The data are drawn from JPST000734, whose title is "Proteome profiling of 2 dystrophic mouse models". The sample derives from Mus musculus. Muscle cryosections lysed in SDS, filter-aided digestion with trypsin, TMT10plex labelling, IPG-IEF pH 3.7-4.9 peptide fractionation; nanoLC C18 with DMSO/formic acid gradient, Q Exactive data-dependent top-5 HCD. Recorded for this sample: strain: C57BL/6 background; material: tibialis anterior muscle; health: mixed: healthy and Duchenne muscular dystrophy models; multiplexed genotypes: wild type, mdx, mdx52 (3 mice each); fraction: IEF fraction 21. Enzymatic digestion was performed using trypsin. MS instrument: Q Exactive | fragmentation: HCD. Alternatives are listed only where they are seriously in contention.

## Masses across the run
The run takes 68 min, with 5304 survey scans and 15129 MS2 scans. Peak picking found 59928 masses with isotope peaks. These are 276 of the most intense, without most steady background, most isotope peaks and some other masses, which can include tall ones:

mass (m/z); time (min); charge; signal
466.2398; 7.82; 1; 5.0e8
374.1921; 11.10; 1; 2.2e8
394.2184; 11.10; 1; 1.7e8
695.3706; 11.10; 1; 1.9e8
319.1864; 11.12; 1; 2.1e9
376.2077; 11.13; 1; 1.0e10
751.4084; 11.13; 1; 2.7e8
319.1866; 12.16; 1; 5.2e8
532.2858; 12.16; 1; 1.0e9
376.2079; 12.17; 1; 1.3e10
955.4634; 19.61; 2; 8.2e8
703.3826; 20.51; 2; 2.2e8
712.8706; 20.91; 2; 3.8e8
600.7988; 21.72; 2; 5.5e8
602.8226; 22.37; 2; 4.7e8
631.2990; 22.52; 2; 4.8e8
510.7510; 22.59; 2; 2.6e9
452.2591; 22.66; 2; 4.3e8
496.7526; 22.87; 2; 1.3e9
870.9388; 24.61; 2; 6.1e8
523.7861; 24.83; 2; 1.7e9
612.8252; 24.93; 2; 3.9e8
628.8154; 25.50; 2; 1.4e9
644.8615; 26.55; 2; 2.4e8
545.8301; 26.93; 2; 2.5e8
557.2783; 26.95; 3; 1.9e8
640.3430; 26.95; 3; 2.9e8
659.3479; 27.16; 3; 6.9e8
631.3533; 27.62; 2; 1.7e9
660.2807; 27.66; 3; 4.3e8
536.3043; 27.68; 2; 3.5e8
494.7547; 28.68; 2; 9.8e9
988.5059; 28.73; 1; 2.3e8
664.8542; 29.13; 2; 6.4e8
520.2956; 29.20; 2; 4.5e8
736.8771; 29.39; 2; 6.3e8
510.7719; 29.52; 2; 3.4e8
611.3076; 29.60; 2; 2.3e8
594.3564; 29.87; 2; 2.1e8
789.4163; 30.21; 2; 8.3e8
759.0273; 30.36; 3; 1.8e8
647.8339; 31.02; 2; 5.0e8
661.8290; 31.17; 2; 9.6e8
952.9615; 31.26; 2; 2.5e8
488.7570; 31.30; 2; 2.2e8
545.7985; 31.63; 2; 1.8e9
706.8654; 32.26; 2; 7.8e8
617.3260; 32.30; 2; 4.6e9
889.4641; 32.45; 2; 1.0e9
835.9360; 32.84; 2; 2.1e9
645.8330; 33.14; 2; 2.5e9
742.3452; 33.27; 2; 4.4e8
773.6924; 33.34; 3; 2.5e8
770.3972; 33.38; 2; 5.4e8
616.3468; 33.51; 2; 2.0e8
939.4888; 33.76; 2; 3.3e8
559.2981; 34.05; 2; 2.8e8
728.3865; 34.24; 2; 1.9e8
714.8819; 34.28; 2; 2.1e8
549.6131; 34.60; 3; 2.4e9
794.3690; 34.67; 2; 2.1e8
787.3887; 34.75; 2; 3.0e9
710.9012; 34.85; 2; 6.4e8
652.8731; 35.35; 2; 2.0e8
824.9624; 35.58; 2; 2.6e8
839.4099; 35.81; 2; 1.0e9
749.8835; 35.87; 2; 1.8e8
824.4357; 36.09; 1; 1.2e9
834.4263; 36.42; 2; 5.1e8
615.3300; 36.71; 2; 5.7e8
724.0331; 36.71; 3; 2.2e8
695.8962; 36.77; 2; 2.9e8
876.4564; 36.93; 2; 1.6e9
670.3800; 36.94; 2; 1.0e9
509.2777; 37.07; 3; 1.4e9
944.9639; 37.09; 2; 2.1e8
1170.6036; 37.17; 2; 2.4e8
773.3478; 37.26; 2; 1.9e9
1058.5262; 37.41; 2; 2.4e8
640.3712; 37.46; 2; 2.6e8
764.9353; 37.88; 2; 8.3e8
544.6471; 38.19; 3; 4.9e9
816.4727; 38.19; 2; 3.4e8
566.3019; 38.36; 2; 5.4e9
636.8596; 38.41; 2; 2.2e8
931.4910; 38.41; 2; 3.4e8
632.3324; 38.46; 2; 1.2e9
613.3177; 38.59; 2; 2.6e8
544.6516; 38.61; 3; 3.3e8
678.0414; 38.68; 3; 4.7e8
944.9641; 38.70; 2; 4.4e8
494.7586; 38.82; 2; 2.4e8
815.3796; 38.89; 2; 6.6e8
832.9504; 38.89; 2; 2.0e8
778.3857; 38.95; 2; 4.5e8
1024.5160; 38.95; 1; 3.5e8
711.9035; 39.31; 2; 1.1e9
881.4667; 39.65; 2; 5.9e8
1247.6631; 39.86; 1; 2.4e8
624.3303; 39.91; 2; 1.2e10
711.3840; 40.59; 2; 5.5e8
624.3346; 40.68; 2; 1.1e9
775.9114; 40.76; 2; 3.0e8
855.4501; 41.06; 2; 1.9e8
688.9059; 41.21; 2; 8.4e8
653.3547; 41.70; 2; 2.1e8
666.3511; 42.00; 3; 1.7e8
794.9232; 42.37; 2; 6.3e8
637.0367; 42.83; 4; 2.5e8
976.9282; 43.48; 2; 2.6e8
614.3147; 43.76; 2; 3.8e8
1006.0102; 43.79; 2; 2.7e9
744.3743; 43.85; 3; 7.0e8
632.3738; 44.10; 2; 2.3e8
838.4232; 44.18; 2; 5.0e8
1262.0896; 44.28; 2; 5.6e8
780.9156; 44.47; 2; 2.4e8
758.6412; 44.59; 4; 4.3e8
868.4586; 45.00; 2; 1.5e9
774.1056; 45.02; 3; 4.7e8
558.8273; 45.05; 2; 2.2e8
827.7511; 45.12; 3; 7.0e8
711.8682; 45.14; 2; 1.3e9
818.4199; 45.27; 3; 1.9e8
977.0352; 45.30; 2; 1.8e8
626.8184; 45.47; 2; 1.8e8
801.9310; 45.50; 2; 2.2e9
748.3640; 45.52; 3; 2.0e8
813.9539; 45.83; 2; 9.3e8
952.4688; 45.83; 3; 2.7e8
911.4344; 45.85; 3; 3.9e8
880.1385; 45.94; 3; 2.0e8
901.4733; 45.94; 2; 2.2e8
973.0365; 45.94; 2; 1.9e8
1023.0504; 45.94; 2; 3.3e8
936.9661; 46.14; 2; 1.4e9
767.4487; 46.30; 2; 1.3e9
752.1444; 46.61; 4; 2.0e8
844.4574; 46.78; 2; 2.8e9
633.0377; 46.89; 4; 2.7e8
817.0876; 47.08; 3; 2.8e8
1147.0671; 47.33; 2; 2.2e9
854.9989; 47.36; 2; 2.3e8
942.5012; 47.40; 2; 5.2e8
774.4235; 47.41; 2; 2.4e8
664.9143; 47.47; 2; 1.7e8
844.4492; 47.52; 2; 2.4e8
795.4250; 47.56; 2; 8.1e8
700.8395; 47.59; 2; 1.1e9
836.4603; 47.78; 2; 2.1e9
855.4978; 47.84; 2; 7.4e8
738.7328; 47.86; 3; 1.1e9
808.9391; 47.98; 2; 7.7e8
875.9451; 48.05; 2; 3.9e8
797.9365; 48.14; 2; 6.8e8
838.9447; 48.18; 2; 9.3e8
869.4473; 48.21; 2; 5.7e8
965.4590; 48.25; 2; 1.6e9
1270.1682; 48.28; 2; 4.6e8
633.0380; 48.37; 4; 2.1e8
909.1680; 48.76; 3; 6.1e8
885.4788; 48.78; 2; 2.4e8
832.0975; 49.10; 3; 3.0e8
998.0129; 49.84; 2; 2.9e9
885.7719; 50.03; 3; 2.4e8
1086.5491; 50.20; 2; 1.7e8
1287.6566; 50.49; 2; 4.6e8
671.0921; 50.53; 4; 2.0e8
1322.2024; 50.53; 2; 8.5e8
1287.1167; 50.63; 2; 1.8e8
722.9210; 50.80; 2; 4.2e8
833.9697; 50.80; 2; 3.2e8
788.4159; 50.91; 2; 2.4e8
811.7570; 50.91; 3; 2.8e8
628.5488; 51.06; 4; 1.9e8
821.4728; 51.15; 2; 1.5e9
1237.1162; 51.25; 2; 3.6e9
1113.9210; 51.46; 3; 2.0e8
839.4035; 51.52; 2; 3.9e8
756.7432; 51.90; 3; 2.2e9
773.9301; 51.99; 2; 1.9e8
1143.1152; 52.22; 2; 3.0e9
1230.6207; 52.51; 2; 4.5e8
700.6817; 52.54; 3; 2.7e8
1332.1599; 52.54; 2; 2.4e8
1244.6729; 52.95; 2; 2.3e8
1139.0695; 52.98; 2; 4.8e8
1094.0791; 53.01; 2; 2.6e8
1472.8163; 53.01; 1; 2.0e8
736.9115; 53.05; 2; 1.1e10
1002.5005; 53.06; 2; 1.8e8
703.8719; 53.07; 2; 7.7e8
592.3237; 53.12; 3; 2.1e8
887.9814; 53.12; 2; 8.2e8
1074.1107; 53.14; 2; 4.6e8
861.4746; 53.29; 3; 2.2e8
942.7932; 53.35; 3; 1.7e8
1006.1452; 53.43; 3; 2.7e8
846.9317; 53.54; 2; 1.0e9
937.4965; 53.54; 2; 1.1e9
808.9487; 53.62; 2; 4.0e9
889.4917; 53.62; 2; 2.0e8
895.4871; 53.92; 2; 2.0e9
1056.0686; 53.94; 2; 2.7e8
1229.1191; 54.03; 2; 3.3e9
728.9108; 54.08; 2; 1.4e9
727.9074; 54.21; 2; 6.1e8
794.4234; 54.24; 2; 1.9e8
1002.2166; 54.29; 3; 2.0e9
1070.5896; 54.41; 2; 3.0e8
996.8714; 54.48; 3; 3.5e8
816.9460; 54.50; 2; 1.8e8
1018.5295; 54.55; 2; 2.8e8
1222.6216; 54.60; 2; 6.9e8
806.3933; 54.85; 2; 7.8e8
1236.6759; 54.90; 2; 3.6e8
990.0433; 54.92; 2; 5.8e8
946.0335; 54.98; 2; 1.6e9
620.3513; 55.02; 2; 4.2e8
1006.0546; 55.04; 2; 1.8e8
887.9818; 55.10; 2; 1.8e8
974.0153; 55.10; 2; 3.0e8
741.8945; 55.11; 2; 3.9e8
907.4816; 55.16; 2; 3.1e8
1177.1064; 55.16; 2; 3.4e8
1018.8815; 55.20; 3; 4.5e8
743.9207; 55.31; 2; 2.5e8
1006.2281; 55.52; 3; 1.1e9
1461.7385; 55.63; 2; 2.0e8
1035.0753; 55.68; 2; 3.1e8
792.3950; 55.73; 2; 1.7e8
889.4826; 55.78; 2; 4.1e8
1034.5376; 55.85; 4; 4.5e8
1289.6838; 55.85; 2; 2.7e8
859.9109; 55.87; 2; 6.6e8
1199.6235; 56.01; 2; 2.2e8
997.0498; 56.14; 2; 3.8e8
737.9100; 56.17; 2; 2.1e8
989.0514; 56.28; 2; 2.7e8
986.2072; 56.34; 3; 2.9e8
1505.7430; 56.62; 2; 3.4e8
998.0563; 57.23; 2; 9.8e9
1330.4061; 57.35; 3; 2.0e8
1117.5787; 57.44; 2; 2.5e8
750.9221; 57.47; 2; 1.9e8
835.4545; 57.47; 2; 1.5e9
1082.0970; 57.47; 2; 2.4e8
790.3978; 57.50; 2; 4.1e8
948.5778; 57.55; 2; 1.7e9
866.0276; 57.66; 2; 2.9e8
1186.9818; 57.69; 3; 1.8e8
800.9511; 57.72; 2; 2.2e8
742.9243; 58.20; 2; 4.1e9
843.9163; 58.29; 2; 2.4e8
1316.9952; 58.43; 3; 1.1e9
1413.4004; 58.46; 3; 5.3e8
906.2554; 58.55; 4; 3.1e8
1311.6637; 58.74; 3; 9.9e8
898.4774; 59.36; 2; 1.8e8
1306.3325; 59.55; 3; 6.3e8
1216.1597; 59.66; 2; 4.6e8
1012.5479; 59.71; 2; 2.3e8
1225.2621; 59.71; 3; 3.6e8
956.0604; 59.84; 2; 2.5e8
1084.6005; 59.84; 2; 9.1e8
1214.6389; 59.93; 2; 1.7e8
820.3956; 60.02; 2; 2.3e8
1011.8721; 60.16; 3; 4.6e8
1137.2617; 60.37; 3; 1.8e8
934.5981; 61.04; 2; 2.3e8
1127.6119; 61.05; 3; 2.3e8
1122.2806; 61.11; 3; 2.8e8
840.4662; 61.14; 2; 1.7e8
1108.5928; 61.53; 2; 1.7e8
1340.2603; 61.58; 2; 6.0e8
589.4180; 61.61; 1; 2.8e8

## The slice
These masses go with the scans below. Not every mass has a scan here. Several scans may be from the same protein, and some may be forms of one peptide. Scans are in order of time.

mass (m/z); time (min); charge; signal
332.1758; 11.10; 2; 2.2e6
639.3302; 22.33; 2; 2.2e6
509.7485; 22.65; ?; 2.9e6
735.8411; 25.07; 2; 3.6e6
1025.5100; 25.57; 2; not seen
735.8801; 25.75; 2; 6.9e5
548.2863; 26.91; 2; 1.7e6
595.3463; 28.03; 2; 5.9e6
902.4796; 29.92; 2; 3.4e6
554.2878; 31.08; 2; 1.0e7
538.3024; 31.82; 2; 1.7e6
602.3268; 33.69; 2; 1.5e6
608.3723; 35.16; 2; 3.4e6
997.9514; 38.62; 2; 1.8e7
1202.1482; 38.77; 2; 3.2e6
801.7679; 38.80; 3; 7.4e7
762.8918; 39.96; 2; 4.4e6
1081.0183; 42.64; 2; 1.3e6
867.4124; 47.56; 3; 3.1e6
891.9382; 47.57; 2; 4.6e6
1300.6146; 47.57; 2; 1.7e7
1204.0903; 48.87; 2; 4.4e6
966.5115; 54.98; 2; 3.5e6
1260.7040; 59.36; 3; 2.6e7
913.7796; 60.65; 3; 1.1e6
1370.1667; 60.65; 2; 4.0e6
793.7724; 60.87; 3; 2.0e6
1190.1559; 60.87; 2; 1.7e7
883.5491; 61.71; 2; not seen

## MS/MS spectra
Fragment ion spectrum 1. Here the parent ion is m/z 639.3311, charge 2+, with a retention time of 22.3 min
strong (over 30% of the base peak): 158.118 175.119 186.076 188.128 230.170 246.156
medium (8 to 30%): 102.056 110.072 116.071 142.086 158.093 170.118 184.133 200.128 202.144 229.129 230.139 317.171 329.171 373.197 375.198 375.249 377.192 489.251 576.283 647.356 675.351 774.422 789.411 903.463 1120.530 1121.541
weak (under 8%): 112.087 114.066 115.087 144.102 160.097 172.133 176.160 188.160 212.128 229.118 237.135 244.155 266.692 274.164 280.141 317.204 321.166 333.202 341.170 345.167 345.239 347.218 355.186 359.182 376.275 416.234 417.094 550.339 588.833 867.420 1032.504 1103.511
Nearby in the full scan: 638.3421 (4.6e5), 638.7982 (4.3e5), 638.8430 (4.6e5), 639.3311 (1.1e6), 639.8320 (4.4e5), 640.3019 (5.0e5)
Putative peptide: (tmt)-SGDSVVEEAR [0.99]
From: Dynamin-binding protein (Dnmbp, Q6TXD4)
Marked peaks: 102.06 is immonium E, 112.09 is immonium R-NH3, 158.09 is y_1-NH3, 175.12 is y_1, 229.13 is y_2-NH3, 230.17 is tag ion, 246.16 is y_2, 317.20 is b_1, 375.20 is y_3, 489.25 is b_3, 576.28 is b_4, 647.36 is a_5, 675.35 is b_5, 774.42 is b_6, 789.41 is y_7, 903.46 is b_7, 1032.50 is b_8

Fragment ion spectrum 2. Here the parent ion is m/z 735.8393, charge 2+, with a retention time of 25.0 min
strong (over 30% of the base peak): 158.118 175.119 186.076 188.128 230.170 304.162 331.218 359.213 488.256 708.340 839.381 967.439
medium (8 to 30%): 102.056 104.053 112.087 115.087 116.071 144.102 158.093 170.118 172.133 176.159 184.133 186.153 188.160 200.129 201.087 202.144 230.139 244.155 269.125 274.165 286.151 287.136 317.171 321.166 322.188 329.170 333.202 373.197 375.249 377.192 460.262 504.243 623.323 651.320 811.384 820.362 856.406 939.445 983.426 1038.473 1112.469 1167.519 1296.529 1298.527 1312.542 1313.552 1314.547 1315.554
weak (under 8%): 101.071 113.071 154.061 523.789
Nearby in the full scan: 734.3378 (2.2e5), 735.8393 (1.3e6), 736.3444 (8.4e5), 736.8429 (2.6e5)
Putative peptide: (tmt)-EEYGMQAEER [0.99]
From: Synemin (Synm, Q70IV5)
Marked peaks: 101.07 is immonium Q, 102.06 is immonium E, 104.05 is immonium M, 112.09 is immonium R-NH3, 158.09 is y_1-NH3, 175.12 is y_1, 201.09 is int AE, 230.17 is tag ion, 286.15 is y_2-H2O, 287.14 is y_2-NH3, 304.16 is y_2, 331.22 is a_1, 359.21 is b_1, 460.26 is a_2, 488.26 is b_2, 504.24 is y_4, 623.32 is a_3, 651.32 is b_3, 708.34 is b_4, 811.38 is a_5, 820.36 is y_7, 839.38 is b_5, 939.45 is a_6, 967.44 is b_6, 983.43 is y_8, 1038.47 is b_7, 1112.47 is y_9, 1167.52 is b_8

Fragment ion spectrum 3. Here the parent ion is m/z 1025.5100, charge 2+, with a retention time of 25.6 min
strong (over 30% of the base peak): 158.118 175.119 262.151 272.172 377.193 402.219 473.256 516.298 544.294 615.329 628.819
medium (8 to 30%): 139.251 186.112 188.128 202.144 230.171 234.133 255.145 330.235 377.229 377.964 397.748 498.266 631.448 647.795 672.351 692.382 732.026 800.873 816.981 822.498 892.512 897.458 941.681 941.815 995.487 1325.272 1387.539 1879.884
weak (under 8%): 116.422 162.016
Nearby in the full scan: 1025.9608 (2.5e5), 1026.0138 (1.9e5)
Putative peptide: (tmt)-GDAAAGPGAGAGAGAAAEPEPR [0.90]
From: Nucleoredoxin (Nxn, P97346)
Marked peaks: 175.12 is y_1, 230.17 is tag ion, 255.15 is y_2-NH3, 272.17 is y_2, 402.22 is b_2, 473.26 is b_3, 498.27 is y_4, 516.30 is a_4, 544.29 is b_4, 615.33 is b_5, 672.35 is b_6, 897.46 is b_9

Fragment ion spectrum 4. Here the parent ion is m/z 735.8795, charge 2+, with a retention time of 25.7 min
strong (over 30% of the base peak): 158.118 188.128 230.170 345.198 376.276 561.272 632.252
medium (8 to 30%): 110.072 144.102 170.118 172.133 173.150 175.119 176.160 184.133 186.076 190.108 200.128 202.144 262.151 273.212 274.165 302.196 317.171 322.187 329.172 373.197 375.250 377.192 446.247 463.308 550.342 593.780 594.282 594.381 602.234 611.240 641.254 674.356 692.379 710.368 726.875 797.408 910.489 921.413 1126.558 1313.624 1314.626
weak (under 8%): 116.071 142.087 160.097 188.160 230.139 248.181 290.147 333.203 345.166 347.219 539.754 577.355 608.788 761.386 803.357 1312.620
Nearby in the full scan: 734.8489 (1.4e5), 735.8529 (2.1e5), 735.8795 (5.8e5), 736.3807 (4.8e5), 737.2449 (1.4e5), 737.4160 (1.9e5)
Putative peptide: (tmt)-DTDLSC(cam)SSK(tmt) [0.99]
From: EH domain-binding protein 1-like protein 1 (Ehbp1l1, Q99MS7)
Marked peaks: 230.17 is tag ion, 345.20 is b_1, 376.28 is y_1, 446.25 is b_2, 463.31 is y_2, 550.34 is y_3, 561.27 is b_3, 674.36 is b_4, 710.37 is y_4, 726.88 is p-H2O^2, 761.39 is b_5, 797.41 is y_5, 910.49 is y_6, 921.41 is b_6, 1126.56 is y_8

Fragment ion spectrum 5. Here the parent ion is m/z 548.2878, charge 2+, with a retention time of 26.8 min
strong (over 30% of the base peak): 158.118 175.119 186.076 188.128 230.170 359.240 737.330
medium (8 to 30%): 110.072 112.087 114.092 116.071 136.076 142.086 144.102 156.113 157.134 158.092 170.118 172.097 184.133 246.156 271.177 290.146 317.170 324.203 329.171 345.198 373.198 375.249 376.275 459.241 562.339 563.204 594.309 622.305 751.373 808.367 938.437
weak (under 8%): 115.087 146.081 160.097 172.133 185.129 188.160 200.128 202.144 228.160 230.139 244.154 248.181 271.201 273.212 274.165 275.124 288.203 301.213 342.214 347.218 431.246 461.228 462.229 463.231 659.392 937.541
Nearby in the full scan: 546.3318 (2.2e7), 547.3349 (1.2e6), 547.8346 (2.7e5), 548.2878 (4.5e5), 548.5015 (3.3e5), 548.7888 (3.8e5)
Putative peptide: (tmt)-DNYDALR [0.99]
From: Inactive ubiquitin thioesterase OTULINL (Otulinl, Q3TVP5)
Marked peaks: 112.09 is immonium R-NH3, 136.08 is immonium Y, 157.13 is int AL-CO, 158.09 is y_1-NH3, 175.12 is y_1, 185.13 is int AL, 230.17 is tag ion, 271.18 is y_2-NH3, 288.20 is y_2, 342.21 is y_3-NH3, 345.20 is b_1, 359.24 is y_3, 431.25 is a_2, 459.24 is b_2, 594.31 is a_3, 622.31 is b_3, 737.33 is b_4, 751.37 is y_6, 808.37 is b_5

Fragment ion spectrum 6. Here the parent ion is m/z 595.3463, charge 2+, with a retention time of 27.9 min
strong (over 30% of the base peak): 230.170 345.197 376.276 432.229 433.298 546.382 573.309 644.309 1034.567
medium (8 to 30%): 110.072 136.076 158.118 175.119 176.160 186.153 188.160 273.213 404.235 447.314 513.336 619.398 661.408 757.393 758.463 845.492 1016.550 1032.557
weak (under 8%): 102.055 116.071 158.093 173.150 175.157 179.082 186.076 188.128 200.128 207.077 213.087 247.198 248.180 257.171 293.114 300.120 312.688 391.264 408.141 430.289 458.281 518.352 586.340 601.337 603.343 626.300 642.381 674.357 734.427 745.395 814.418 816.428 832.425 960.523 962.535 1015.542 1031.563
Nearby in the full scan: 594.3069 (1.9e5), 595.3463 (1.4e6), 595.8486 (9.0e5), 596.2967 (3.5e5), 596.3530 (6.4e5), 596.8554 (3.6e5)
Putative peptide: (tmt)-DSPDIGK(tmt) [0.99]
From: Xin actin-binding repeat-containing protein 2 (Xirp2, Q4U4S6)
Marked peaks: 213.09 is int PD, 230.17 is tag ion, 300.12 is int SPD, 345.20 is b_1, 376.28 is y_1, 404.24 is a_2, 432.23 is b_2, 433.30 is y_2, 546.38 is y_3, 586.34 is p-H2O^2, 626.30 is b_4-H2O, 644.31 is b_4, 661.41 is y_4, 757.39 is b_5, 758.46 is y_5, 814.42 is b_6, 845.49 is y_6

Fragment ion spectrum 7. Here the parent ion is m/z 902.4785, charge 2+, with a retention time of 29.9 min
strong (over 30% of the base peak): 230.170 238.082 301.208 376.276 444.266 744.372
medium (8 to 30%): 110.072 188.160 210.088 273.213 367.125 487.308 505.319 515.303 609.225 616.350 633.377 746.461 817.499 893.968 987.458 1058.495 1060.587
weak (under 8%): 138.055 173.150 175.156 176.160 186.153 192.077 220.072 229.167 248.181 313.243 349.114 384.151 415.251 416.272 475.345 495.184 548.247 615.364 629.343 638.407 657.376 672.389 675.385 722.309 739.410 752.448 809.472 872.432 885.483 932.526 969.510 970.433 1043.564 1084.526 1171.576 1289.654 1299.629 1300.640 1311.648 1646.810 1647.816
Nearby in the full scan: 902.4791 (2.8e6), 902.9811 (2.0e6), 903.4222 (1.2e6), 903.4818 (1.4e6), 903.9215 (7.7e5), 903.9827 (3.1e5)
Putative peptide: (tmt)-AE(me)ANDQDAIQEK(tmt) [0.90]
From: Myotilin (Myot, Q9JIF9)
Marked peaks: 230.17 is tag ion, 273.21 is a_1, 301.21 is b_1, 376.28 is y_1, 416.27 is a_2, 444.27 is b_2, 487.31 is a_3, 505.32 is y_2, 515.30 is b_3, 615.36 is y_3-H2O, 616.35 is y_3-NH3, 629.34 is b_4, 633.38 is y_3, 744.37 is b_5, 746.46 is y_4, 817.50 is y_5, 872.43 is b_6, 893.97 is p-NH3^2, 932.53 is y_6, 970.43 is b_7-NH3, 987.46 is b_7, 1043.56 is y_7-NH3, 1058.50 is b_8, 1060.59 is y_7, 1171.58 is b_9, 1289.65 is y_9, 1299.63 is b_10, 1300.64 is b_10 isotope

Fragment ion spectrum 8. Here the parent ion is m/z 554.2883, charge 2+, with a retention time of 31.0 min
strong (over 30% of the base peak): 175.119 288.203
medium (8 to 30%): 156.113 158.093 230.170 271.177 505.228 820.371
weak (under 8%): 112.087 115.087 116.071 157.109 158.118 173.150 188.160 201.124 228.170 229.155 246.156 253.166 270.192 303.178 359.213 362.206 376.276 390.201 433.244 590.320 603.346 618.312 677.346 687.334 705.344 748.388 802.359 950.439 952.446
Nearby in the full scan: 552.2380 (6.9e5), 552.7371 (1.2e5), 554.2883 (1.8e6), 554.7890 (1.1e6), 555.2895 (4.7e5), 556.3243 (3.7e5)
Putative peptide: (tmt)-C(cam)DLSDIR [0.99]
From: Ras-related protein Rab-31 (Rab31, Q921E2)
Marked peaks: 112.09 is immonium R-NH3, 157.11 is y_1-H2O, 158.09 is y_1-NH3, 175.12 is y_1, 201.12 is int LS, 230.17 is tag ion, 270.19 is y_2-H2O, 271.18 is y_2-NH3, 288.20 is y_2, 362.21 is a_1, 390.20 is b_1, 505.23 is b_2, 590.32 is a_3, 603.35 is y_5, 618.31 is b_3, 677.35 is a_4, 687.33 is b_4-H2O, 705.34 is b_4, 802.36 is b_5-H2O, 820.37 is b_5

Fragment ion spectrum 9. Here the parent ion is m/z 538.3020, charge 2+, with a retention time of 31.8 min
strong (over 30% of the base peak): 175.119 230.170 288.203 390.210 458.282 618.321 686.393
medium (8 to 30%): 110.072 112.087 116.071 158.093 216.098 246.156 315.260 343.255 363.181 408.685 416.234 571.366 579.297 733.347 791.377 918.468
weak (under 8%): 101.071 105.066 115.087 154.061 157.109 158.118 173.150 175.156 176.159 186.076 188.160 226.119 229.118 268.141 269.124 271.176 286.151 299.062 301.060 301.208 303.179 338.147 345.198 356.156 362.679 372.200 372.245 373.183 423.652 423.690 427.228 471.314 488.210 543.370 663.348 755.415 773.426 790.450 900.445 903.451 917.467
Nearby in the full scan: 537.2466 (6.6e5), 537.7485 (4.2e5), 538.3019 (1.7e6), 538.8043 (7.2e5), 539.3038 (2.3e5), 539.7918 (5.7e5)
Putative peptide: (tmt)-LDLDSQR [0.40]; else (tmt)-LLDDSQR [0.30]
The peaks leave doubt about the order of one residue pair.
Marked peaks, assuming the first: 101.07 is immonium Q, 112.09 is immonium R-NH3, 157.11 is y_1-H2O, 158.09 is y_1-NH3, 175.12 is y_1, 216.10 is int SQ, 229.12 is int DL, 230.17 is tag ion, 286.15 is y_2-NH3, 303.18 is y_2, 315.26 is a_1, 343.26 is b_1, 372.20 is y_3-H2O, 373.18 is y_3-NH3, 390.21 is y_3, 458.28 is b_2, 488.21 is y_4-NH3, 543.37 is a_3, 571.37 is b_3, 618.32 is y_5, 686.39 is b_4, 733.35 is y_6, 755.42 is b_5-H2O, 773.43 is b_5

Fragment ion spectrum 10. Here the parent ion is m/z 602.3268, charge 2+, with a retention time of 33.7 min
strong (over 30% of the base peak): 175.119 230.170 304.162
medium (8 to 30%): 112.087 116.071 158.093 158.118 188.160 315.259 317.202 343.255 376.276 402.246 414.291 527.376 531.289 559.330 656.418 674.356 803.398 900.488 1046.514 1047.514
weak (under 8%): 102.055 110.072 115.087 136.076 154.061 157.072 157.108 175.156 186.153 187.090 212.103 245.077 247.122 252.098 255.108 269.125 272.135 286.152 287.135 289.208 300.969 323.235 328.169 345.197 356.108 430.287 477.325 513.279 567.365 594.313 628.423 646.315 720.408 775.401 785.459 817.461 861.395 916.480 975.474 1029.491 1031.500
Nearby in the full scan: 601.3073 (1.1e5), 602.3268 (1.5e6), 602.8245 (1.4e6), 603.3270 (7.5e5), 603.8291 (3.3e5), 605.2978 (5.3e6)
Putative peptide: (tmt)-IALEEDER [0.99]
From: EH domain-binding protein 1-like protein 1 (Ehbp1l1, Q99MS7)
Marked peaks: 102.06 is immonium E, 112.09 is immonium R-NH3, 157.11 is y_1-H2O, 158.09 is y_1-NH3, 175.12 is y_1, 230.17 is tag ion, 245.08 is int ED, 286.15 is y_2-H2O, 287.14 is y_2-NH3, 304.16 is y_2, 315.26 is a_1, 343.26 is b_1, 414.29 is b_2, 527.38 is b_3, 628.42 is a_4, 656.42 is b_4, 785.46 is b_5, 861.40 is y_7, 900.49 is b_6
Likely co-fragmented peptide: (tmt)-SIEDELNR, 2+, precursor 602.82. Ions: 402.25 is y_3, 430.29 is b_2, 531.29 is y_4, 559.33 is b_3, 646.32 is y_5, 674.36 is b_4, 803.40 is b_5, 916.48 is b_6

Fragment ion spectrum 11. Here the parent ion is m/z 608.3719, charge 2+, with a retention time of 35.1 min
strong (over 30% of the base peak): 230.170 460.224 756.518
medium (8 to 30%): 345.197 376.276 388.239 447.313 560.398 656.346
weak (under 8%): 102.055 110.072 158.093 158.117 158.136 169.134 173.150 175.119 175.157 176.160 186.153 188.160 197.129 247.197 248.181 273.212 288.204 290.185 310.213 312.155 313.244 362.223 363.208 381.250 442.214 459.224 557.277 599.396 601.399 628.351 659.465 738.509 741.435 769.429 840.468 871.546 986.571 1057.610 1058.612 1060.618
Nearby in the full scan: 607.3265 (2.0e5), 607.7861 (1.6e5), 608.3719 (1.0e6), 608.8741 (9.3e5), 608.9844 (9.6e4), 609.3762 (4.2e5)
Putative peptide: (tmt)-DDPVLAK(tmt) [0.99]
From: Ribosomal oxygenase 2 (Riox2, Q8CD15)
Marked peaks: 169.13 is int PV-CO, 197.13 is int PV, 230.17 is tag ion, 310.21 is int PVL, 312.16 is int DPV, 345.20 is b_1, 376.28 is y_1, 381.25 is int PVLA, 442.21 is b_2-H2O, 447.31 is y_2, 460.22 is b_2, 557.28 is b_3, 560.40 is y_3, 628.35 is a_4, 656.35 is b_4, 659.47 is y_4, 741.44 is a_5, 756.52 is y_5, 769.43 is b_5, 840.47 is b_6, 871.55 is y_6

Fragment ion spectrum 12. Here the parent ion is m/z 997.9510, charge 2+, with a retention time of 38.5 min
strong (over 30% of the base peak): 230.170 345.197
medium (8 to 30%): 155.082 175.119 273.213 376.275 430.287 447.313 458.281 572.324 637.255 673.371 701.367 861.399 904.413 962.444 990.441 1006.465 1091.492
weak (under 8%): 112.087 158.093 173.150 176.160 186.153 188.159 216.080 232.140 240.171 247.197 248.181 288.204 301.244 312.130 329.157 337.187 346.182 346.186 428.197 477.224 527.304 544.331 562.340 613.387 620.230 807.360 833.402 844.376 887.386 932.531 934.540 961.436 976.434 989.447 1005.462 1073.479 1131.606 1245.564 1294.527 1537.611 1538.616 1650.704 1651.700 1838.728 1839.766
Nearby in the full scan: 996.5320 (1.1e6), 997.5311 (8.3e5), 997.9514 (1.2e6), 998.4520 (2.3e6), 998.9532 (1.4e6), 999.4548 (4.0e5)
Putative peptide: (tmt)-DINEC(cam)ETPGIC(cam)MNGR [0.99]
From: Fibrillin-1 (Fbn1, Q61554)
Marked peaks: 112.09 is immonium R-NH3, 155.08 is int PG, 158.09 is y_1-NH3, 175.12 is y_1, 230.17 is tag ion, 232.14 is y_2, 329.16 is y_3-NH3, 345.20 is b_1, 346.18 is y_3, 428.20 is int PGIC(cam), 430.29 is a_2, 458.28 is b_2, 477.22 is y_4, 544.33 is a_3, 572.32 is b_3, 620.23 is y_5-NH3, 637.26 is y_5, 673.37 is a_4, 701.37 is b_4, 807.36 is y_7, 833.40 is a_5, 844.38 is b_5-NH3, 861.40 is b_5, 887.39 is y_8-NH3, 904.41 is y_8, 962.44 is a_6, 990.44 is b_6, 1005.46 is y_9, 1006.47 is y_9 isotope, 1073.48 is b_7-H2O, 1091.49 is b_7, 1245.56 is b_9, 1294.53 is y_11, 1537.61 is y_13, 1538.62 is y_13 isotope, 1650.70 is y_14, 1651.70 is y_14 isotope

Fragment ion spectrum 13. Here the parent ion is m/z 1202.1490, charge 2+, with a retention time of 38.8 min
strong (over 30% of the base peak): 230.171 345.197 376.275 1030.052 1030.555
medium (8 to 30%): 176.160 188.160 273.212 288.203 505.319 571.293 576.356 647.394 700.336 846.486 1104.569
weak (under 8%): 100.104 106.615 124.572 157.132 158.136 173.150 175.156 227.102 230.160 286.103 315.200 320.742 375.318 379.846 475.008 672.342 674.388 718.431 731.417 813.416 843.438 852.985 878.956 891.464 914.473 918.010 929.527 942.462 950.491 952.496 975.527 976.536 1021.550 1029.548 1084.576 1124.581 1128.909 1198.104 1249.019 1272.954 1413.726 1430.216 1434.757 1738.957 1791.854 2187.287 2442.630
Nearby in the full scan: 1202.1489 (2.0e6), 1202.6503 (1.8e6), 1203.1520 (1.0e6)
Putative peptide: (tmt)-DPEEIEK(tmt)EEQAAAEK(tmt) [0.99]
From: Small ribosomal subunit protein uS2 (Rpsa, P14206)
Marked peaks: 227.10 is int PE, 230.17 is tag ion, 345.20 is b_1, 376.28 is y_1, 505.32 is y_2, 571.29 is b_3, 576.36 is y_3, 647.39 is y_4, 672.34 is a_4, 700.34 is b_4, 718.43 is y_5, 731.42 is y_9^2, 813.42 is b_5, 843.44 is b_10^2, 846.49 is y_6, 878.96 is b_11^2, 914.47 is b_12^2, 942.46 is b_6, 975.53 is y_7, 976.54 is y_7 isotope, 1030.05 is y_14^2, 1030.56 is y_14^2 isotope, 1104.57 is y_8

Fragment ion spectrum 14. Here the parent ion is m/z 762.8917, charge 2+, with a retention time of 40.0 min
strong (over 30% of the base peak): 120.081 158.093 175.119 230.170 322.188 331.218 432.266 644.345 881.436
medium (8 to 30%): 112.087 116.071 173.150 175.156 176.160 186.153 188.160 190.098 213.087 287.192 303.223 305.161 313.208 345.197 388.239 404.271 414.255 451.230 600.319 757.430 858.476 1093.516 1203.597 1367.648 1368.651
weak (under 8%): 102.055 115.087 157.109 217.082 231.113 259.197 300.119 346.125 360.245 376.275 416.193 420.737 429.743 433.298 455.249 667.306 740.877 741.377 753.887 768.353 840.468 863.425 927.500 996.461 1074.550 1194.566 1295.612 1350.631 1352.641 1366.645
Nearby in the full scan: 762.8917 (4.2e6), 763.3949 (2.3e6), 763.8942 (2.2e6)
Putative peptide: (tmt)-TTPDLTSEEFR [0.99]
From: UPF0488 protein C8orf33 homolog (Q3U6N9)
Marked peaks: 102.06 is immonium E, 112.09 is immonium R-NH3, 120.08 is immonium F, 157.11 is y_1-H2O, 158.09 is y_1-NH3, 175.12 is y_1, 213.09 is int PD, 217.08 is int SE, 230.17 is tag ion, 303.22 is a_1, 305.16 is y_2-NH3, 322.19 is y_2, 331.22 is b_1, 346.13 is int SEE, 404.27 is a_2, 414.26 is b_2-H2O, 432.27 is b_2, 451.23 is y_3, 644.35 is b_4, 667.31 is y_5, 753.89 is p-H2O^2, 757.43 is b_5, 768.35 is y_6, 840.47 is b_6-H2O, 858.48 is b_6, 863.43 is y_7-H2O, 881.44 is y_7, 927.50 is b_7-H2O, 996.46 is y_8, 1074.55 is b_8, 1093.52 is y_9, 1194.57 is y_10, 1203.60 is b_9

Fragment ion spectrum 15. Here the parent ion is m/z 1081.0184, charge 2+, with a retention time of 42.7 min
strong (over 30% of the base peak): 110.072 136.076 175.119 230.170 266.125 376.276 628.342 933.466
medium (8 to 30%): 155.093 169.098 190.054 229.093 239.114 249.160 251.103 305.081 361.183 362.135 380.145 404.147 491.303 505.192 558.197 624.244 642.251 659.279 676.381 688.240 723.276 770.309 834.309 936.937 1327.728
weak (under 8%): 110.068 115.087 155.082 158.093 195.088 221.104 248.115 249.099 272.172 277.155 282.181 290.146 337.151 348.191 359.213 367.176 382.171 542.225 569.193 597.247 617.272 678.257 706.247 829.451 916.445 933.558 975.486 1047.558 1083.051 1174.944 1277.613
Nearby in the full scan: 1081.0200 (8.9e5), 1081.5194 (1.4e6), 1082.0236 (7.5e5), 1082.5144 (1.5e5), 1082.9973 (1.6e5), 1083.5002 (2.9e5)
Putative peptide: (ac)-M(ox)DYTHQPALIPC(cam)GQDK(tmt) [0.99]
From: Ras association domain-containing protein 2 (Rassf2, Q8BMS9)
Marked peaks: 110.07 is immonium H, 136.08 is immonium Y, 169.10 is int PA, 190.05 is b_1, 221.10 is int TH-H2O, 230.17 is tag ion, 239.11 is int TH, 266.13 is int HQ, 282.18 is int PAL, 305.08 is b_2, 362.14 is int DYT-H2O, 367.18 is int THQ, 376.28 is y_1, 380.15 is int DYT, 404.15 is b_3-CH4SO, 491.30 is y_2, 505.19 is b_4-CH4SO, 558.20 is int PC(cam)GQD, 569.19 is b_4, 642.25 is b_5-CH4SO, 676.38 is y_4, 678.26 is a_5, 688.24 is b_5-H2O, 706.25 is b_5, 770.31 is b_6-CH4SO, 834.31 is b_6, 916.45 is y_6-NH3, 933.47 is y_6, 1327.73 is y_10

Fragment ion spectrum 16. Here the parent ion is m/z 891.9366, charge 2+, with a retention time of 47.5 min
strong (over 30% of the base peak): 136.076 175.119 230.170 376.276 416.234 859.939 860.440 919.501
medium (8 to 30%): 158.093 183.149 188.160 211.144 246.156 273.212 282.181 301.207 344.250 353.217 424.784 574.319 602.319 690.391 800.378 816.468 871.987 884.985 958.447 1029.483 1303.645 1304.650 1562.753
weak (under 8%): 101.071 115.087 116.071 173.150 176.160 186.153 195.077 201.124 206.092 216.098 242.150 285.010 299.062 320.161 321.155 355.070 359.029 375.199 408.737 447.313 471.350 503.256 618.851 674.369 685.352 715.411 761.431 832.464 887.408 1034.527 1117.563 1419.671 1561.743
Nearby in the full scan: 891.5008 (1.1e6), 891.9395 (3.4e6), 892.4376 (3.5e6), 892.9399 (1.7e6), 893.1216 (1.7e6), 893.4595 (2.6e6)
Putative peptide: (tmt)-ADWM(ox)DSAAPLAAYR [0.99]
From: Peroxisomal acyl-coenzyme A oxidase 3 (Acox3, Q9EPL9)
Marked peaks: 136.08 is immonium Y, 158.09 is y_1-NH3, 175.12 is y_1, 230.17 is tag ion, 273.21 is a_1, 282.18 is int APL, 301.21 is b_1, 321.16 is y_2-NH3, 353.22 is int AAPL, 416.23 is b_2, 574.32 is a_3, 602.32 is b_3, 685.35 is b_4-CH4SO, 690.39 is y_6, 761.43 is y_7, 800.38 is b_5-CH4SO, 832.46 is y_8, 859.94 is p-CH4SO^2, 860.44 is p-CH4SO^2 isotope, 887.41 is b_6-CH4SO, 919.50 is y_9, 958.45 is b_7-CH4SO, 1029.48 is b_8-CH4SO, 1034.53 is y_10, 1117.56 is y_11-CH4SO, 1303.65 is y_12-CH4SO, 1304.65 is y_12-CH4SO isotope

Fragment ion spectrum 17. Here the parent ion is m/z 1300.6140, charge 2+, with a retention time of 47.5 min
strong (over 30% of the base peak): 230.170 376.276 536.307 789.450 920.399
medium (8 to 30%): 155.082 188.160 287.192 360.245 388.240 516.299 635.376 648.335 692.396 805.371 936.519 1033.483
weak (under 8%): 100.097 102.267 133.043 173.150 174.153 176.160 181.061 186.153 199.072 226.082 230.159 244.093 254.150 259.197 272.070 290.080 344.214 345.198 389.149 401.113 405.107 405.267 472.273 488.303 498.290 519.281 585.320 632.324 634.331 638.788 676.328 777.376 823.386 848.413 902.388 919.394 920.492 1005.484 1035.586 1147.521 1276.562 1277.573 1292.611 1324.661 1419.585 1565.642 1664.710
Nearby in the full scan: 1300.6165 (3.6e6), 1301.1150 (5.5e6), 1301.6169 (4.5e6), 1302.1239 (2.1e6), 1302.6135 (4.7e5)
Putative peptide: (tmt)-GTQC(cam)EDINEC(cam)EVFPGVC(cam)K(tmt) [0.99]
From: Fibrillin-1 (Fbn1, Q61554)
Marked peaks: 133.04 is immonium C(cam), 155.08 is int PG, 226.08 is int NE-H2O, 230.17 is tag ion, 244.09 is int NE, 254.15 is int PGV, 259.20 is a_1, 272.07 is int C(cam)E-H2O, 287.19 is b_1, 290.08 is int C(cam)E, 360.25 is a_2, 376.28 is y_1, 388.24 is b_2, 389.15 is int C(cam)EV, 405.11 is int C(cam)ED, 488.30 is a_3, 498.29 is b_3-H2O, 516.30 is b_3, 519.28 is y_2-NH3, 536.31 is y_2, 635.38 is y_3, 648.34 is a_4, 676.33 is b_4, 692.40 is y_4, 777.38 is a_5, 789.45 is y_5, 805.37 is b_5, 902.39 is b_6-H2O, 920.40 is b_6, 936.52 is y_6, 1005.48 is a_7, 1033.48 is b_7, 1035.59 is y_7, 1147.52 is b_8, 1276.56 is b_9, 1277.57 is b_9 isotope, 1324.66 is y_9, 1419.59 is b_10-NH3, 1565.64 is b_11, 1664.71 is b_12

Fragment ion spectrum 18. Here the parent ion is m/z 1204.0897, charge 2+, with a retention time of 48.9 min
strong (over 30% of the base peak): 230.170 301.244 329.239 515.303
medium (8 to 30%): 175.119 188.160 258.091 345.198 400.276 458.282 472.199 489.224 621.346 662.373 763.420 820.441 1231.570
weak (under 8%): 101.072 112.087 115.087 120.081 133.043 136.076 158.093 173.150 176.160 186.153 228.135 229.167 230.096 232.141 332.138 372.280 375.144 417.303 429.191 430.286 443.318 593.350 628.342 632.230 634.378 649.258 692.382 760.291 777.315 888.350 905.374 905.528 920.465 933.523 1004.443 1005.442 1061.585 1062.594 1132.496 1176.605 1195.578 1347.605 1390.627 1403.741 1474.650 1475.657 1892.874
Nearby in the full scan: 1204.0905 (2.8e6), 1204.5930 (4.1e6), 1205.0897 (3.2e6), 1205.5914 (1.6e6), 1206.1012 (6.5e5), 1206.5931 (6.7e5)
Putative peptide: (tmt)-VADFTGIQDVQVQQC(cam)PC(cam)GR [0.99]
From: Leucine-rich repeat-containing protein 14B (Lrrc14b, Q3UJB3)
Marked peaks: 101.07 is immonium Q, 112.09 is immonium R-NH3, 120.08 is immonium F, 133.04 is immonium C(cam), 158.09 is y_1-NH3, 175.12 is y_1, 228.14 is int VQ, 230.10 is int C(cam)P-CO, 230.17 is tag ion, 232.14 is y_2, 258.09 is int C(cam)P, 301.24 is a_1, 329.24 is b_1, 372.28 is a_2, 375.14 is y_3-NH3, 400.28 is b_2, 472.20 is y_4-NH3, 489.22 is y_4, 515.30 is b_3, 632.23 is y_5-NH3, 634.38 is a_4, 649.26 is y_5, 662.37 is b_4, 760.29 is y_6-NH3, 763.42 is b_5, 777.32 is y_6, 820.44 is b_6, 888.35 is y_7-NH3, 905.37 is y_7, 905.53 is a_7, 933.52 is b_7, 1004.44 is y_8, 1005.44 is y_8 isotope, 1061.59 is b_8, 1132.50 is y_9, 1176.61 is b_9, 1195.58 is p-NH3^2, 1231.57 is y_10, 1403.74 is b_11, 1474.65 is y_12, 1892.87 is y_16

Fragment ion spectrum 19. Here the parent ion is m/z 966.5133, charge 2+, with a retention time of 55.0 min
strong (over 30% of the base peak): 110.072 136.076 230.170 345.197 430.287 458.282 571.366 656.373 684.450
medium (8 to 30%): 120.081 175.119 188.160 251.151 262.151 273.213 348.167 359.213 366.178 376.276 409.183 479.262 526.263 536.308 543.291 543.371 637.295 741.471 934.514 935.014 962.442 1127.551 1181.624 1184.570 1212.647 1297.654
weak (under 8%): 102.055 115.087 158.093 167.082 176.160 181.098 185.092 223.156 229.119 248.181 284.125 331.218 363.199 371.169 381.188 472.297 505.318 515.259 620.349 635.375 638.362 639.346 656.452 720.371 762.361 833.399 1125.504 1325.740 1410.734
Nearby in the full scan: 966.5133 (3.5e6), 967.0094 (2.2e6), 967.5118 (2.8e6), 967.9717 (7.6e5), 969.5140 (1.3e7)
Putative peptide: (tmt)-DLLLGPC(cam)VDLPM(ox)TSR [0.99]
From: Rho guanine nucleotide exchange factor 2 (Arhgef2, Q60875)
Marked peaks: 158.09 is y_1-NH3, 175.12 is y_1, 230.17 is tag ion, 262.15 is y_2, 345.20 is b_1, 363.20 is y_3, 430.29 is a_2, 458.28 is b_2, 543.29 is y_5-CH4SO, 543.37 is a_3, 571.37 is b_3, 656.37 is y_6-CH4SO, 656.45 is a_4, 684.45 is b_4, 720.37 is y_6, 741.47 is b_5, 934.51 is p-CH4SO^2, 935.01 is p-CH4SO^2 isotope, 1127.55 is y_10-CH4SO, 1184.57 is y_11-CH4SO, 1212.65 is b_9, 1297.65 is y_12-CH4SO, 1325.74 is b_10, 1410.73 is y_13-CH4SO

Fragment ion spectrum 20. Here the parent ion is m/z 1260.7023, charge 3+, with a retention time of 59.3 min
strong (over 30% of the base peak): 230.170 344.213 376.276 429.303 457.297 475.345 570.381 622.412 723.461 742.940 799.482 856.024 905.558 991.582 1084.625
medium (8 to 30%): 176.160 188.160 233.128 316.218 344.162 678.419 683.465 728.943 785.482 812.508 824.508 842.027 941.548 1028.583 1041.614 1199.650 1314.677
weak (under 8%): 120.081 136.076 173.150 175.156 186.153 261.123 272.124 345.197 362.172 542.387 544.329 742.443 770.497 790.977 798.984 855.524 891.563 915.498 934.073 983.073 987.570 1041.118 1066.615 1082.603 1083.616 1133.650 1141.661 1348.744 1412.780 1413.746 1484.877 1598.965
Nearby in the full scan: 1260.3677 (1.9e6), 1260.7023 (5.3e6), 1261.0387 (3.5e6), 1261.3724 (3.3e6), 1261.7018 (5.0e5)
Putative peptide: (tmt)-NIILEEGK(tmt)EILVGDVGQTVDDPYTTFVK(tmt) [0.99]
From: Cofilin-1 (Cfl1, P18760)
Marked peaks: 120.08 is immonium F, 136.08 is immonium Y, 230.17 is tag ion, 233.13 is int PY-CO, 261.12 is int PY, 272.12 is int VGD, 316.22 is a_1, 344.16 is int PYT-H2O, 344.21 is b_1, 362.17 is int PYT, 376.28 is y_1, 429.30 is a_2, 457.30 is b_2, 475.35 is y_2, 542.39 is a_3, 544.33 is int EGK(tmt), 570.38 is b_3, 622.41 is y_3, 678.42 is b_8^2, 683.47 is b_4, 723.46 is y_4, 742.94 is b_9^2, 799.48 is b_10^2, 812.51 is b_5, 824.51 is y_5, 856.02 is b_11^2, 905.56 is b_12^2, 934.07 is b_13^2, 941.55 is b_6, 983.07 is b_14-NH3^2, 987.57 is y_6, 991.58 is b_14^2, 1041.12 is b_15^2, 1041.61 is b_15^2 isotope, 1066.62 is y_7-H2O, 1084.63 is y_7, 1133.65 is b_17^2, 1199.65 is y_8, 1314.68 is y_9, 1348.74 is b_21^2, 1413.75 is y_10, 1484.88 is b_9

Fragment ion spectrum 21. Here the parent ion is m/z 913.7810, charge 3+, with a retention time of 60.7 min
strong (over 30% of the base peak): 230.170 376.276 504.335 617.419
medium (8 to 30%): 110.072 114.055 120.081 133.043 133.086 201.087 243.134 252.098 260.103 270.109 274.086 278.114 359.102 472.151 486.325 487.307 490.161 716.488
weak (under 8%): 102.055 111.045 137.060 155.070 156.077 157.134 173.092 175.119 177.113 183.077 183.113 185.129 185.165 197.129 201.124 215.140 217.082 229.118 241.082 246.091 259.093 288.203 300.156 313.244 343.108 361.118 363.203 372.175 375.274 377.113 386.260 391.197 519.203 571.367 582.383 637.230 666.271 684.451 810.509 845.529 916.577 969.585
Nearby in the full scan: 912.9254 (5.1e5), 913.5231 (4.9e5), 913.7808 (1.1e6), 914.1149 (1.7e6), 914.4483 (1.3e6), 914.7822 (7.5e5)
Putative peptide: (ac)-AC(cam)SEFSFHM(ox)PSLEELAEVLQK(tmt) [0.99]
From: Ester hydrolase C11orf54 homolog (Q91V76)
Marked peaks: 102.06 is immonium E, 110.07 is immonium H, 114.06 is b_1, 120.08 is immonium F, 133.04 is immonium C(cam), 157.13 is int LA-CO, 173.09 is int AE-CO, 183.08 is int AE-H2O, 183.11 is int SL-H2O, 185.13 is int LA, 201.09 is int AE, 201.12 is int SL, 215.14 is int LE-CO, 217.08 is int SE, 229.12 is int EV, 230.17 is tag ion, 241.08 is int EE-H2O, 243.13 is int LE, 246.09 is a_2, 259.09 is int EE, 274.09 is b_2, 300.16 is int AEV, 343.11 is b_3-H2O, 359.10 is int C(cam)SE-H2O, 361.12 is b_3, 372.18 is int LEE, 376.28 is y_1, 377.11 is int C(cam)SE, 472.15 is b_4-H2O, 486.33 is y_2-H2O, 487.31 is y_2-NH3, 490.16 is b_4, 504.34 is y_2, 519.20 is int SFHM(ox), 617.42 is y_3, 637.23 is b_5, 716.49 is y_4, 845.53 is y_5

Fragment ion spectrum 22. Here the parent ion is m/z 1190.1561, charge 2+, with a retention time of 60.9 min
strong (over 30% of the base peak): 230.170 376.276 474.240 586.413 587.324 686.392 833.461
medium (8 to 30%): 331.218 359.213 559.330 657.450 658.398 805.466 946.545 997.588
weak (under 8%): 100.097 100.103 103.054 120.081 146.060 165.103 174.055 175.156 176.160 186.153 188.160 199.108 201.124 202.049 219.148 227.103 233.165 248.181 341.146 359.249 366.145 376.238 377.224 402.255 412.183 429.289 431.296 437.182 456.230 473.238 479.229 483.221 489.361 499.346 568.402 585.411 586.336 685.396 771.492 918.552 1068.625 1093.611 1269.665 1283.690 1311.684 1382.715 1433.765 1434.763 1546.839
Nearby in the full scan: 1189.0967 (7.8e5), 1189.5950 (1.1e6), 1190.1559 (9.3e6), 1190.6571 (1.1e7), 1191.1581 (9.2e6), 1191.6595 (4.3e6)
Putative peptide: (tmt)-EDLVFIFW(diox)APENAPLK(tmt) [0.90]
From: Cofilin-1 (Cfl1, P18760)
Marked peaks: 120.08 is immonium F, 199.11 is int PE-CO, 227.10 is int PE, 230.17 is tag ion, 331.22 is a_1, 341.15 is int PEN, 359.21 is b_1, 359.25 is y_1-NH3, 366.15 is int FW(diox), 376.28 is y_1, 412.18 is int APEN, 437.18 is int FW(diox)A, 456.23 is b_2-H2O, 474.24 is b_2, 479.23 is int IFW(diox), 489.36 is y_2, 559.33 is a_3, 568.40 is y_3-H2O, 586.41 is y_3, 587.32 is b_3, 657.45 is y_4, 658.40 is a_4, 686.39 is b_4, 771.49 is y_5, 805.47 is a_5, 833.46 is b_5, 918.55 is a_6, 946.55 is b_6, 997.59 is y_7, 1068.63 is y_8, 1093.61 is b_7, 1269.67 is y_9-NH3, 1283.69 is a_8, 1311.68 is b_8, 1382.72 is b_9, 1433.77 is y_10, 1434.76 is y_10 isotope, 1546.84 is y_11

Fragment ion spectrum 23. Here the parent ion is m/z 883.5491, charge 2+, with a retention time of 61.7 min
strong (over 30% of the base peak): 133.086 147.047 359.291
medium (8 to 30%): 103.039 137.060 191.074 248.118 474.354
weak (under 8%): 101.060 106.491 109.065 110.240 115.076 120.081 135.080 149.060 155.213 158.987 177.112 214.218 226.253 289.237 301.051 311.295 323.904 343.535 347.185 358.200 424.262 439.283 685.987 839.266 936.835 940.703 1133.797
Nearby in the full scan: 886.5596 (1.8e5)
Putative peptide: no peptide assigned

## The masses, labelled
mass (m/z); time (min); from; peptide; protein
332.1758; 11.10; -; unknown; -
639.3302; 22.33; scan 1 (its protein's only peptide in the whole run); (tmt)-SGDSVVEEAR; Dnmbp (rests on one peptide)
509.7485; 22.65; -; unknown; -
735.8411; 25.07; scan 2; (tmt)-EEYGMQAEER; Synm
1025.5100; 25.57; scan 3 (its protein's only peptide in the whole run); (tmt)-GDAAAGPGAGAGAGAAAEPEPR; Nxn (rests on one peptide)
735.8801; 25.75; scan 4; (tmt)-DTDLSC(cam)SSK(tmt); Ehbp1l1
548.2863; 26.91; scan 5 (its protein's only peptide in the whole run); (tmt)-DNYDALR; Otulinl (rests on one peptide)
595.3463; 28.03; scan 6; (tmt)-DSPDIGK(tmt); Xirp2
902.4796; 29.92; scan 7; (tmt)-AE(me)ANDQDAIQEK(tmt); Myot
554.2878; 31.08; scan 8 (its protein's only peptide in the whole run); (tmt)-C(cam)DLSDIR; Rab31 (rests on one peptide)
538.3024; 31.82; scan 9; (tmt)-LDLDSQR (only a guess); -
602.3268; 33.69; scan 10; (tmt)-IALEEDER; Ehbp1l1
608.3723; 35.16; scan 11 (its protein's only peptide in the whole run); (tmt)-DDPVLAK(tmt); Riox2 (rests on one peptide)
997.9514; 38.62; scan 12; (tmt)-DINEC(cam)ETPGIC(cam)MNGR; Fbn1
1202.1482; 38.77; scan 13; (tmt)-DPEEIEK(tmt)EEQAAAEK(tmt); Rpsa
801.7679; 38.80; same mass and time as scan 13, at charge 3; (tmt)-DPEEIEK(tmt)EEQAAAEK(tmt); Rpsa
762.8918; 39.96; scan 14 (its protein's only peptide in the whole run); (tmt)-TTPDLTSEEFR; UPF0488 protein C8orf33 homolog (Q3U6N9) (rests on one peptide)
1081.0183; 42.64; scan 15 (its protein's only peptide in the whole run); (ac)-M(ox)DYTHQPALIPC(cam)GQDK(tmt); Rassf2 (rests on one peptide)
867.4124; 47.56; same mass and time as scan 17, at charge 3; (tmt)-GTQC(cam)EDINEC(cam)EVFPGVC(cam)K(tmt); Fbn1
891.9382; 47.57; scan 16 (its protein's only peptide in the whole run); (tmt)-ADWM(ox)DSAAPLAAYR; Acox3 (rests on one peptide)
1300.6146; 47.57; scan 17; (tmt)-GTQC(cam)EDINEC(cam)EVFPGVC(cam)K(tmt); Fbn1
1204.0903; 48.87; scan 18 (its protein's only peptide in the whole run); (tmt)-VADFTGIQDVQVQQC(cam)PC(cam)GR; Lrrc14b (rests on one peptide)
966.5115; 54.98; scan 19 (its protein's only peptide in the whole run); (tmt)-DLLLGPC(cam)VDLPM(ox)TSR; Arhgef2 (rests on one peptide)
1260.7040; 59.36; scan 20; (tmt)-NIILEEGK(tmt)EILVGDVGQTVDDPYTTFVK(tmt); Cfl1
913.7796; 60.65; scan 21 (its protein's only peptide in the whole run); (ac)-AC(cam)SEFSFHM(ox)PSLEELAEVLQK(tmt); Ester hydrolase C11orf54 homolog (Q91V76) (rests on one peptide)
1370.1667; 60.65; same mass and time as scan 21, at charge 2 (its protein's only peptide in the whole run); (ac)-AC(cam)SEFSFHM(ox)PSLEELAEVLQK(tmt); Ester hydrolase C11orf54 homolog (Q91V76) (rests on one peptide)
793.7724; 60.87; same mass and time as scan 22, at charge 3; (tmt)-EDLVFIFW(diox)APENAPLK(tmt); Cfl1
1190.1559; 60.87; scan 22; (tmt)-EDLVFIFW(diox)APENAPLK(tmt); Cfl1
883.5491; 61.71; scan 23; unknown; -

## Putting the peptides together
- Scans 4 and 10: 2 peptides of EH domain-binding protein 1-like protein 1 (Ehbp1l1, Q99MS7). These scans cover residues 1385-1393 and 1684-1691 of its 1716 residues.
- Scans 12 and 17: 2 peptides of Fibrillin-1 (Fbn1, Q61554). These scans cover residues 615-629 and 907-924 of its 2873 residues.
- Scans 20 and 22: 2 peptides of Cofilin-1 (Cfl1, P18760). These scans cover residues 46-73 and 97-112 of its 166 residues.